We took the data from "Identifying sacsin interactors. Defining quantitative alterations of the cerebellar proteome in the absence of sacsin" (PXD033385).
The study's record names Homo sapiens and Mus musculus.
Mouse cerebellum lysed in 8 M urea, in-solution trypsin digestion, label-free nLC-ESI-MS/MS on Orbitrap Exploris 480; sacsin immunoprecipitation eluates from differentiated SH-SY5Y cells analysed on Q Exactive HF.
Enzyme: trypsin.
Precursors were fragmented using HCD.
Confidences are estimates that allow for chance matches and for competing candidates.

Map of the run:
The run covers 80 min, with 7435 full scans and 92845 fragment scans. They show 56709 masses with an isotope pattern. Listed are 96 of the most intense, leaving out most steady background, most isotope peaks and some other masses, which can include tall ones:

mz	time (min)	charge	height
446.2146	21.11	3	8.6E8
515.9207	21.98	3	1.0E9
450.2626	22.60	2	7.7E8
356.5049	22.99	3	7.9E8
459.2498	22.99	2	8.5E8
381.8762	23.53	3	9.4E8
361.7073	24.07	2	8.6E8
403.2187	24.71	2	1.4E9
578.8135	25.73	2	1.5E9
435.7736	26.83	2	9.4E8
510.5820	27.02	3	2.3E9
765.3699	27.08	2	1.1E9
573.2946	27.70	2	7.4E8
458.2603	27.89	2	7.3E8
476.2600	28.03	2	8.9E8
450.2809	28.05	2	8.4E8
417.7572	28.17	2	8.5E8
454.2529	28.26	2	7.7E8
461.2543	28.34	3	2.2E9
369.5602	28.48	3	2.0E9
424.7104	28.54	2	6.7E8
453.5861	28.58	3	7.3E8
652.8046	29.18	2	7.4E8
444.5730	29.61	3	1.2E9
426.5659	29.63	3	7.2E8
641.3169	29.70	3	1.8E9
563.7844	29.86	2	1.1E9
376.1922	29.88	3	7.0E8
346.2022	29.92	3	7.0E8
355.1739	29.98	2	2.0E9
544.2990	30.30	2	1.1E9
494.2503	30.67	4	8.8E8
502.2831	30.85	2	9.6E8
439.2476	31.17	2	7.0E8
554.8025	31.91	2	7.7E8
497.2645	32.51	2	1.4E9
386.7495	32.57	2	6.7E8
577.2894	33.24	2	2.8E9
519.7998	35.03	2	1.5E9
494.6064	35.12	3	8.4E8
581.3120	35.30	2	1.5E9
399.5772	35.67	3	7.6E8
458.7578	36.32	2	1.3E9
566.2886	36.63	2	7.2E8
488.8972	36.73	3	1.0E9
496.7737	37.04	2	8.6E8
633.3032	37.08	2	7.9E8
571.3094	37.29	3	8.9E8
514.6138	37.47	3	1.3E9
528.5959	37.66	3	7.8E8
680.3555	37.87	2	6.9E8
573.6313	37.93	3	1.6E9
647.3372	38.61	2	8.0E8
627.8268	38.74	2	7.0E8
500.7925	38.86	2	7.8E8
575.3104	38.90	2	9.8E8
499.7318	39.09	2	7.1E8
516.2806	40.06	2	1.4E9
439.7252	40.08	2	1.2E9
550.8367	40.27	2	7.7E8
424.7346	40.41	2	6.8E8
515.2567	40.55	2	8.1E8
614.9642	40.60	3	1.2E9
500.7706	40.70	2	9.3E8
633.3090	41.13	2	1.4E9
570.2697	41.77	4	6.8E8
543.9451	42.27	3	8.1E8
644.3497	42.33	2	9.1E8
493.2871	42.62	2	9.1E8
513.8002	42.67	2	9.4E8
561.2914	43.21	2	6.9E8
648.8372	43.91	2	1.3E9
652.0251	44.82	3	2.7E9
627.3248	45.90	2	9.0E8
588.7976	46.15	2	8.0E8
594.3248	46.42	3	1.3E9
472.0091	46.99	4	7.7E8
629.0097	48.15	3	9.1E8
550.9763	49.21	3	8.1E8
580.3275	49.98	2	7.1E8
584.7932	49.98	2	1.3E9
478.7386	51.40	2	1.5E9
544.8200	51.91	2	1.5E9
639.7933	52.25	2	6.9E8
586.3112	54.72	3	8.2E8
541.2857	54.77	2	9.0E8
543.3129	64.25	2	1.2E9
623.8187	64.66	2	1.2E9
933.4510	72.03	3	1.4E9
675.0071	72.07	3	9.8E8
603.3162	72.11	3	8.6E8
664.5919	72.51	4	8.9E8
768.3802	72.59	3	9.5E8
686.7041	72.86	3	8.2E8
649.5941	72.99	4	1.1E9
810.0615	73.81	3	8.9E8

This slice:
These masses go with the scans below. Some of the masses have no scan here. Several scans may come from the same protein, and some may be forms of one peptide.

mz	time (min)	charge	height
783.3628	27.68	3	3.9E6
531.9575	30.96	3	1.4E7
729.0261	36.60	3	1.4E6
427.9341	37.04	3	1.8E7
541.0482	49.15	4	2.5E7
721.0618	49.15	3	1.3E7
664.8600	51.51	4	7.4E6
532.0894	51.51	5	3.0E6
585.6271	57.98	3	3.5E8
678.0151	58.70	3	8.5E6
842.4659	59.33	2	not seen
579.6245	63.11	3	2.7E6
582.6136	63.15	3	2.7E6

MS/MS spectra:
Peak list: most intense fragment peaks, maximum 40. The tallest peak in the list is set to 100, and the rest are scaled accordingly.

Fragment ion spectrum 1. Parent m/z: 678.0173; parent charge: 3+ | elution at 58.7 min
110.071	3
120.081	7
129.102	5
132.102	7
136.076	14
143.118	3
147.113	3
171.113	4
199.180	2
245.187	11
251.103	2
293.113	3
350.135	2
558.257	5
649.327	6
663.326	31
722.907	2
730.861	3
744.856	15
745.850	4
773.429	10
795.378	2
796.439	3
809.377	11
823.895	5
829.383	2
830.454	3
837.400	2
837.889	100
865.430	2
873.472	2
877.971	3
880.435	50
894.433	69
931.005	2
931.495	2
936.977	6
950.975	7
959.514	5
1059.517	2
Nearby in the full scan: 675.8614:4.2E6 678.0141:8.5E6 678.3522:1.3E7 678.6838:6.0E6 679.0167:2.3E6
Top candidate: SRRESPESEGPIYEGLIL
Conf.: probable, 90%
Protein: Vacuolar protein sorting-associated protein 35 (Vps35, Q9EQH3)
Explained peaks: 132.10 (y1+) | 245.19 (y2+) | 558.26 (b10++) | 663.33 (b12++) | 744.86 (b13++) | 809.38 (b14++) | 837.89 (b15++) | 894.43 (b16++) | 950.98 (b17++) | 829.38 (b15-NH3++) | 143.12 (internal-GL-CO) | 171.11 (internal-GL) | 293.11 (internal-YE) | 350.14 (internal-YEG) | 136.08 (imm(Y))

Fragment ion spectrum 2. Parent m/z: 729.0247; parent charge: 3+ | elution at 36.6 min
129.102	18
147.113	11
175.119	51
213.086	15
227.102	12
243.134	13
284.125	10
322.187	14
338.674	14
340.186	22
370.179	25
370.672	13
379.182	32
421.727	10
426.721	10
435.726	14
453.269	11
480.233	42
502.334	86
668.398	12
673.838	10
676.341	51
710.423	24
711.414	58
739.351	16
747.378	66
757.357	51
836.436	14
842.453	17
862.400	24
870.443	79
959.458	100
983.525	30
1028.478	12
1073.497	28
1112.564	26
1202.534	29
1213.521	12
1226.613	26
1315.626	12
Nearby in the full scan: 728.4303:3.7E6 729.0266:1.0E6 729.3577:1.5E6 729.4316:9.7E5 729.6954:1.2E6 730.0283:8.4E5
Top candidate: QRQENTIIENPDAPQEFR
Conf.: secure, 99%
Protein: Brefeldin A-inhibited guanine nucleotide-exchange protein 3 (Arfgef3, Q3UGY8)
Explained peaks: 175.12 (y1+) | 322.19 (y2+) | 676.34 (y5+) | 338.67 (y5++) | 747.38 (y6+) | 862.40 (y7+) | 959.46 (y8+) | 480.23 (y8++) | 1073.50 (y9+) | 1202.53 (y10+) | 1315.63 (y11+) | 757.36 (b6+) | 379.18 (b6++) | 870.44 (b7+) | 435.73 (b7++) | 983.53 (b8+) | 1112.56 (b9+) | 1226.61 (b10+) | 739.35 (b6-H2O+) | 370.18 (b6-H2O++) | 370.67 (b6-NH3++) | 426.72 (b7-H2O++) | 213.09 (internal-PD) | 243.13 (internal-IE) | 284.13 (internal-PDA)

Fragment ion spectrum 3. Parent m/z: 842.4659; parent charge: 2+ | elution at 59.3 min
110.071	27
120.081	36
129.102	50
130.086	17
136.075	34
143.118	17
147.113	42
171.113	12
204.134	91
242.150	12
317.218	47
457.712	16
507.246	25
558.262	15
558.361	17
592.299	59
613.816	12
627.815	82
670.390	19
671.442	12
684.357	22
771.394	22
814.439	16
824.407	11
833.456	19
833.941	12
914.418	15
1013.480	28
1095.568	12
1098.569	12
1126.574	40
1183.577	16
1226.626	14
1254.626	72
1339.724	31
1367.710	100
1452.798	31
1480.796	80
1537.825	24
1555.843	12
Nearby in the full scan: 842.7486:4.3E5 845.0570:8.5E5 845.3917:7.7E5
Top candidate: SQEGRPMQVIGALIGK
Conf.: secure, 99%
Protein: COP9 signalosome complex subunit 6 (Cops6, O88545)
Explained peaks: 147.11 (y1+) | 204.13 (y2+) | 317.22 (y3+) | 558.36 (y6+) | 671.44 (y7+) | 558.26 (b5+) | 914.42 (b8+) | 457.71 (b8++) | 1013.48 (b9+) | 507.25 (b9++) | 1126.57 (b10+) | 592.30 (b11++) | 1254.63 (b12+) | 627.82 (b12++) | 1367.71 (b13+) | 684.36 (b13++) | 1480.80 (b14+) | 1537.83 (b15+) | 129.10 (y1-H2O+) | 130.09 (y1-NH3+) | 1098.57 (a10+) | 1226.63 (a12+) | 1339.72 (a13+) | 1452.80 (a14+) | 833.46 (prec-H2O++) | 143.12 (internal-IG-CO) | 171.11 (internal-IG) | 242.15 (internal-IGA)

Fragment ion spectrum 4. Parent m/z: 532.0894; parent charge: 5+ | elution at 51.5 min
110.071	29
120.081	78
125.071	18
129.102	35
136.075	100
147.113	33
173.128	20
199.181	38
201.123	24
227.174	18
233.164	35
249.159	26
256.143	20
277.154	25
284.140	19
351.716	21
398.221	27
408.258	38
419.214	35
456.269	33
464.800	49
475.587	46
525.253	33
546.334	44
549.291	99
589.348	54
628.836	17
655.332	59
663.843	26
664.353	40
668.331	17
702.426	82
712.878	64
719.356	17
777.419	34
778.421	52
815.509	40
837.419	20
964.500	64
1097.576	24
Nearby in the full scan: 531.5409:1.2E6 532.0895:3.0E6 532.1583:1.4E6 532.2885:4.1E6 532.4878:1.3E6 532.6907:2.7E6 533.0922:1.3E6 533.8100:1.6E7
Top candidate: FIHLLRSDDPDQQYLILNTARK
Conf.: probable, 90%
Protein: Vacuolar protein sorting-associated protein 35 (Vps35, Q9EQH3)
Explained peaks: 147.11 (y1+) | 589.35 (y5+) | 702.43 (y6+) | 351.72 (y6++) | 815.51 (y7+) | 408.26 (y7++) | 464.80 (y8++) | 546.33 (y9++) | 398.22 (b3+) | 1097.58 (b9+) | 549.29 (b9++) | 655.33 (b11++) | 719.36 (b12++) | 129.10 (y1-H2O+) | 233.16 (a2+) | 199.18 (internal-LL-CO) | 227.17 (internal-LL) | 249.16 (internal-YL-CO) | 277.15 (internal-YL) | 110.07 (imm(H)) | 120.08 (imm(F)) | 136.08 (imm(Y))

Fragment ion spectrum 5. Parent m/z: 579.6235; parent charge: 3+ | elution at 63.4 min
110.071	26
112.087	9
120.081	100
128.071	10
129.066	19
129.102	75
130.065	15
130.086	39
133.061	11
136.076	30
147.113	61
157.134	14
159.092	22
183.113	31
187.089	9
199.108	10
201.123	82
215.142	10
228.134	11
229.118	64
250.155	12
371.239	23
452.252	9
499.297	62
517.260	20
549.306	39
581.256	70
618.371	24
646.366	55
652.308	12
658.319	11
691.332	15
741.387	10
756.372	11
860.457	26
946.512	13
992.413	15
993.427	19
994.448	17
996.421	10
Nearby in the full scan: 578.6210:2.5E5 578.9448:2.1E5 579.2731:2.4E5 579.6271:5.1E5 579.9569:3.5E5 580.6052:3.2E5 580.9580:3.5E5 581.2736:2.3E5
Top candidate: RTIQFVDWC(+57.02)PT(-18.01)GFK
Conf.: outside chance, 35%
Lower-ranked matches: RTIQFVD(-18.01)WC(+57.02)PTGFK - outside chance, 15%
Protein: Tubulin alpha-1A chain (Tuba1a, P68369) (or a close relative), if the peptide is right
Explained peaks under the best match: 147.11 (y1+) | 691.33 (y6+) | 992.41 (y8+) | 371.24 (b3+) | 499.30 (b4+) | 250.16 (b4++) | 646.37 (b5+) | 860.46 (b7+) | 652.31 (b10++) | 129.10 (y1-H2O+) | 130.09 (y1-NH3+) | 618.37 (a5+) | 112.09 (imm(R-NH3)) | 120.08 (imm(F)) | 159.09 (imm(W))

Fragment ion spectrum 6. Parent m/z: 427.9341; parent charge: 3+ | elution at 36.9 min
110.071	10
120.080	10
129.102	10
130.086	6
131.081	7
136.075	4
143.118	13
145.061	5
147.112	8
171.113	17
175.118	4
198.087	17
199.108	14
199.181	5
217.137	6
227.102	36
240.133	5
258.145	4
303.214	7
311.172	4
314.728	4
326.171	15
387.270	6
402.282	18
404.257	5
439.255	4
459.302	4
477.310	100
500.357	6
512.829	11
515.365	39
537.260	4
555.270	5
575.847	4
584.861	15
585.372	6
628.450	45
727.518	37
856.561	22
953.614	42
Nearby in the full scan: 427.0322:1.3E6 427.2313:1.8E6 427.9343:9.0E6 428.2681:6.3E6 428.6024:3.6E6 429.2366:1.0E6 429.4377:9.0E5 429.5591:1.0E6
Top candidate: LGSAPEVLLVRK
Conf.: secure, 99%
Protein: Tripartite motif-containing protein 3 (Trim3, Q9R1R2)
Explained peaks: 147.11 (y1+) | 303.21 (y2+) | 402.28 (y3+) | 515.37 (y4+) | 628.45 (y5+) | 314.73 (y5++) | 727.52 (y6+) | 856.56 (y7+) | 953.61 (y8+) | 477.31 (y8++) | 512.83 (y9++) | 584.86 (y11++) | 171.11 (b2+) | 258.15 (b3+) | 129.10 (y1-H2O+) | 130.09 (y1-NH3+) | 575.85 (y11-H2O++) | 240.13 (b3-H2O+) | 311.17 (b4-H2O+) | 143.12 (a2+) | 145.06 (internal-GS) | 199.11 (internal-PE-CO) | 227.10 (internal-PE) | 326.17 (internal-PEV) | 439.26 (internal-PEVL)

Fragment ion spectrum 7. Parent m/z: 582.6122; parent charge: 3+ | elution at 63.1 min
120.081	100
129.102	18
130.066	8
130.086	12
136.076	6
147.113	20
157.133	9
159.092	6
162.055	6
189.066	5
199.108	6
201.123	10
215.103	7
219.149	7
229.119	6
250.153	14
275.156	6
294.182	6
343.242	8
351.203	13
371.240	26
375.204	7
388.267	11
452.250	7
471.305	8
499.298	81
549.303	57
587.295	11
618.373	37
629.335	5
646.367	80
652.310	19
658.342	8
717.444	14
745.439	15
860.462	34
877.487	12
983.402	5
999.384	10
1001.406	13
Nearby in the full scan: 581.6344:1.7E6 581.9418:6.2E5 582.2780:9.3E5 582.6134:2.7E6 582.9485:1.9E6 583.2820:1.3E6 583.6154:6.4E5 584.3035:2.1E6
Top candidate: RTIQFVDWC(+47.98)PTGFK
Conf.: uncertain, 45%
Protein: Tubulin alpha-1A chain (Tuba1a, P68369) (or a close relative), if the peptide is right
Explained peaks: 147.11 (y1+) | 294.18 (y2+) | 351.20 (y3+) | 452.25 (y4+) | 549.30 (y5+) | 275.16 (y5++) | 1001.41 (y8+) | 371.24 (b3+) | 499.30 (b4+) | 250.15 (b4++) | 646.37 (b5+) | 745.44 (b6+) | 860.46 (b7+) | 129.10 (y1-H2O+) | 130.09 (y1-NH3+) | 629.34 (b5-NH3+) | 343.24 (a3+) | 471.31 (a4+) | 618.37 (a5+) | 717.44 (a6+) | 199.11 (internal-PT) | 215.10 (internal-VD) | 375.20 (internal-QFV) | 120.08 (imm(F)) | 159.09 (imm(W))

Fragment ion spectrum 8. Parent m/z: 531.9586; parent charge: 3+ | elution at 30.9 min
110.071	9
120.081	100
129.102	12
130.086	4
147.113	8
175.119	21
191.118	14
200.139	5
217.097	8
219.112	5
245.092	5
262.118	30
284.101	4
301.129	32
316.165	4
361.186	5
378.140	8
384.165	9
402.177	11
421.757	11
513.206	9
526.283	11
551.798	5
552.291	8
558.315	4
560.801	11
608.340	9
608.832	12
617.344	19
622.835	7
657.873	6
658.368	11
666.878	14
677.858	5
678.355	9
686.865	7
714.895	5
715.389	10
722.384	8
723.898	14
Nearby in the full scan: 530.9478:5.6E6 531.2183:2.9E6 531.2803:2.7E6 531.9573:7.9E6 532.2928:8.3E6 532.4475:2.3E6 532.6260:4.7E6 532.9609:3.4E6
Top candidate: FNVLYDRQGIGRR
Conf.: secure, 99%
Protein: COP9 signalosome complex subunit 6 (Cops6, O88545)
Explained peaks: 175.12 (y1+) | 421.76 (y7++) | 560.80 (y9++) | 617.34 (y10++) | 666.88 (y11++) | 723.90 (y12++) | 262.12 (b2+) | 361.19 (b3+) | 551.80 (y9-H2O++) | 552.29 (y9-NH3++) | 608.34 (y10-H2O++) | 608.83 (y10-NH3++) | 657.87 (y11-H2O++) | 658.37 (y11-NH3++) | 714.90 (y12-H2O++) | 715.39 (y12-NH3++) | 245.09 (b2-NH3+) | 526.28 (prec-NH3+++) | 120.08 (imm(F))

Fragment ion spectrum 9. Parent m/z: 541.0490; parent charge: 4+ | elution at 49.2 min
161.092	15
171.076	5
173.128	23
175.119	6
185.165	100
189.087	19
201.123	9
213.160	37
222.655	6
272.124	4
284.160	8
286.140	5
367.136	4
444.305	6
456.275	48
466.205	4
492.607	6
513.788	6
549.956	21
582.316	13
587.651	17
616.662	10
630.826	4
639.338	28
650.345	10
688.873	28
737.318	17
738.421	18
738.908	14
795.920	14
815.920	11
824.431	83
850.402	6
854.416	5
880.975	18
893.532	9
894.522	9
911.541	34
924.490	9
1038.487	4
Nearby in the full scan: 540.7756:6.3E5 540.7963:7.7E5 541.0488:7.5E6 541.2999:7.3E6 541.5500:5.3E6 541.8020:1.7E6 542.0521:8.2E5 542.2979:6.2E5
Top candidate: LVTSIGDVVNHDPVVGDRLR
Conf.: secure, 99%
Protein: Glycogen phosphorylase, brain form (Pygb, Q8CI94)
Explained peaks: 175.12 (y1+) | 444.31 (y3+) | 222.66 (y3++) | 911.54 (y8+) | 456.28 (y8++) | 513.79 (y9++) | 582.32 (y10++) | 639.34 (y11++) | 688.87 (y12++) | 492.61 (y13+++) | 795.92 (y14++) | 824.43 (y15++) | 549.96 (y15+++) | 880.98 (y16++) | 587.65 (y16+++) | 924.49 (y17++) | 616.66 (y17+++) | 650.35 (y18+++) | 213.16 (b2+) | 893.53 (y8-H2O+) | 894.52 (y8-NH3+) | 630.83 (y11-NH3++) | 815.92 (y15-NH3++) | 185.17 (a2+) | 161.09 (internal-TS-CO) | 171.08 (internal-TS-H2O) | 173.13 (internal-VT-CO) | 189.09 (internal-TS) | 201.12 (internal-VT) | 272.12 (internal-GDV) | 286.14 (internal-IGD) | 367.14 (internal-NHD) | 466.21 (internal-VNHD)

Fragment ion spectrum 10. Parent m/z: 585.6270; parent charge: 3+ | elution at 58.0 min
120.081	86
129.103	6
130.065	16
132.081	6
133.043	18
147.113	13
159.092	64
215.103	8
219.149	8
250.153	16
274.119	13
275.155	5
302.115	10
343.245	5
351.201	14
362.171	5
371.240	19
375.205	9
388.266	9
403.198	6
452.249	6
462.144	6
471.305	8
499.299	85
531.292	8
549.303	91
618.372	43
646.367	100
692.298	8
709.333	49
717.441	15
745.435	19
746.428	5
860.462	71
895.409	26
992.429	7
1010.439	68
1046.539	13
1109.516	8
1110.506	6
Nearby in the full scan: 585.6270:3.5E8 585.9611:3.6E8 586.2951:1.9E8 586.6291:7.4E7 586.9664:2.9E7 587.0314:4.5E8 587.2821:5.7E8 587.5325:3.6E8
Top candidate: RTIQFVDWC(+57.02)PTGFK
Conf.: secure, 99%
Protein: Tubulin alpha-1A chain (Tuba1a, P68369) (or a close relative)
Explained peaks: 147.11 (y1+) | 351.20 (y3+) | 452.25 (y4+) | 549.30 (y5+) | 275.16 (y5++) | 709.33 (y6+) | 895.41 (y7+) | 1010.44 (y8+) | 1109.52 (y9+) | 371.24 (b3+) | 499.30 (b4+) | 250.15 (b4++) | 646.37 (b5+) | 745.44 (b6+) | 860.46 (b7+) | 1046.54 (b8+) | 129.10 (y1-H2O+) | 531.29 (y5-H2O+) | 992.43 (y8-H2O+) | 343.25 (a3+) | 471.31 (a4+) | 618.37 (a5+) | 717.44 (a6+) | 215.10 (internal-VD) | 274.12 (internal-DW-CO) | 302.12 (internal-DW) | 362.17 (internal-FVD) | 375.21 (internal-QFV) | 403.20 (internal-PTGF) | 462.14 (internal-DWC(+57.02)) | 120.08 (imm(F)) | 133.04 (imm(C(cam))) | 159.09 (imm(W))

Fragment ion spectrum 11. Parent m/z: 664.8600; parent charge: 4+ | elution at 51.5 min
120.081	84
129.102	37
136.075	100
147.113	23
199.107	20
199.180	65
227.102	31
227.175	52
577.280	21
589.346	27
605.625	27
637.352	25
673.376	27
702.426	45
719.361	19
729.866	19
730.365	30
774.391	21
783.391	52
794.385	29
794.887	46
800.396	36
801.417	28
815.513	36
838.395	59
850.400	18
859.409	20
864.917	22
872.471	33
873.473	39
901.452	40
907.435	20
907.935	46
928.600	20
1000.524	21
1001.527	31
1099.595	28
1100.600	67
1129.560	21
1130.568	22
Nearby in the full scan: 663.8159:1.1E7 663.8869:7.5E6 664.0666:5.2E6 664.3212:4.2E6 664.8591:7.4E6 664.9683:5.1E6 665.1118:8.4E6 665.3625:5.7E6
The same neutral mass as scan 4, in a different charge state and at about the same time. The peaks in common include that scan's b12++, y1+, y5+, y6+ and y7+.
Top candidate: FIHLLRSDDPDQQYLILNTARK
Conf.: probable, 90%
Protein: Vacuolar protein sorting-associated protein 35 (Vps35, Q9EQH3)
Explained peaks: 147.11 (y1+) | 589.35 (y5+) | 702.43 (y6+) | 815.51 (y7+) | 928.60 (y8+) | 719.36 (b12++) | 783.39 (b13++) | 864.92 (b14++) | 129.10 (y1-H2O+) | 774.39 (b13-H2O++) | 120.08 (imm(F)) | 136.08 (imm(Y))
Likely also present: KPGM(+15.99)FFNPEESELDLTYGNRYK [z=4] - 577.28 (b5+) | 838.40 (b7+) | 901.45 (y7+) | 1129.56 (y9+)

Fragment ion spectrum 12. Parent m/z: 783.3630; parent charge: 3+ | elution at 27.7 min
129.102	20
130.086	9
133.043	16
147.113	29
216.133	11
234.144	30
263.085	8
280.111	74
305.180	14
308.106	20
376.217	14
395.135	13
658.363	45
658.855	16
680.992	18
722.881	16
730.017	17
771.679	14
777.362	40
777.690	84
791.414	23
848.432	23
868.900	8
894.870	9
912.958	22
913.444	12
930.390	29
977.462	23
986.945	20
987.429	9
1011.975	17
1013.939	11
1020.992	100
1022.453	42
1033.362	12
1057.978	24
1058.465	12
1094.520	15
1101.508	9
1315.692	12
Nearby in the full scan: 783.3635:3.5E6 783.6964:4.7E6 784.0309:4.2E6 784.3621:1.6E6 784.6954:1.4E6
Top candidate: C(+57.02)FSEENHEPLRTQC(+57.02)ALAASK
Conf.: secure, 99%
Protein: Vacuolar protein sorting-associated protein 35 (Vps35, Q9EQH3)
Explained peaks: 147.11 (y1+) | 234.14 (y2+) | 305.18 (y3+) | 376.22 (y4+) | 848.43 (y8+) | 1315.69 (y12+) | 658.36 (y12++) | 722.88 (y13++) | 791.41 (y14++) | 912.96 (y16++) | 977.46 (y17++) | 1020.99 (y18++) | 680.99 (y18+++) | 1094.52 (y19++) | 730.02 (y19+++) | 308.11 (b2+) | 395.14 (b3+) | 1033.36 (b8+) | 894.87 (b14++) | 930.39 (b15++) | 986.95 (b16++) | 1022.45 (b17++) | 1057.98 (b18++) | 1101.51 (b19++) | 129.10 (y1-H2O+) | 130.09 (y1-NH3+) | 216.13 (y2-H2O+) | 1011.98 (y18-H2O++) | 1013.94 (b17-NH3++) | 133.04 (a1+) | 280.11 (a2+) | 777.36 (prec-H2O+++) | 777.69 (prec-NH3+++)

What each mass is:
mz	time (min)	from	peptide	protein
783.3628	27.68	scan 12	C(+57.02)FSEENHEPLRTQC(+57.02)ALAASK	Vps35
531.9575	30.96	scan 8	FNVLYDRQGIGRR	Cops6
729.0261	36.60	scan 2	QRQENTIIENPDAPQEFR	Arfgef3
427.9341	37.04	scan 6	LGSAPEVLLVRK	Trim3
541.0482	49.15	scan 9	LVTSIGDVVNHDPVVGDRLR	Pygb
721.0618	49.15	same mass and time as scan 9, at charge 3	LVTSIGDVVNHDPVVGDRLR	Pygb
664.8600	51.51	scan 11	FIHLLRSDDPDQQYLILNTARK	Vps35
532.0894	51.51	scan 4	FIHLLRSDDPDQQYLILNTARK	Vps35
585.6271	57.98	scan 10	RTIQFVDWC(+57.02)PTGFK	Tuba1a (or a close relative)
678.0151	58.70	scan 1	SRRESPESEGPIYEGLIL	Vps35
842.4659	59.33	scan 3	SQEGRPMQVIGALIGK	Cops6
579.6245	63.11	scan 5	RTIQFVDWC(+57.02)PT(-18.01)GFK (only a guess)	Tuba1a (or a close relative), if the peptide is right
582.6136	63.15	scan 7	RTIQFVDWC(+47.98)PTGFK (only a guess)	Tuba1a (or a close relative), if the peptide is right

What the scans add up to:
- Scans 1, 4, 11 and 12: 3 peptides of Vacuolar protein sorting-associated protein 35 (Vps35, Q9EQH3). These scans cover residues 494-515, 640-659 and 779-796 of its 796 residues.
- Scans 3 and 8: 2 peptides of COP9 signalosome complex subunit 6 (Cops6, O88545). These scans cover residues 57-72 and 306-318 of its 324 residues.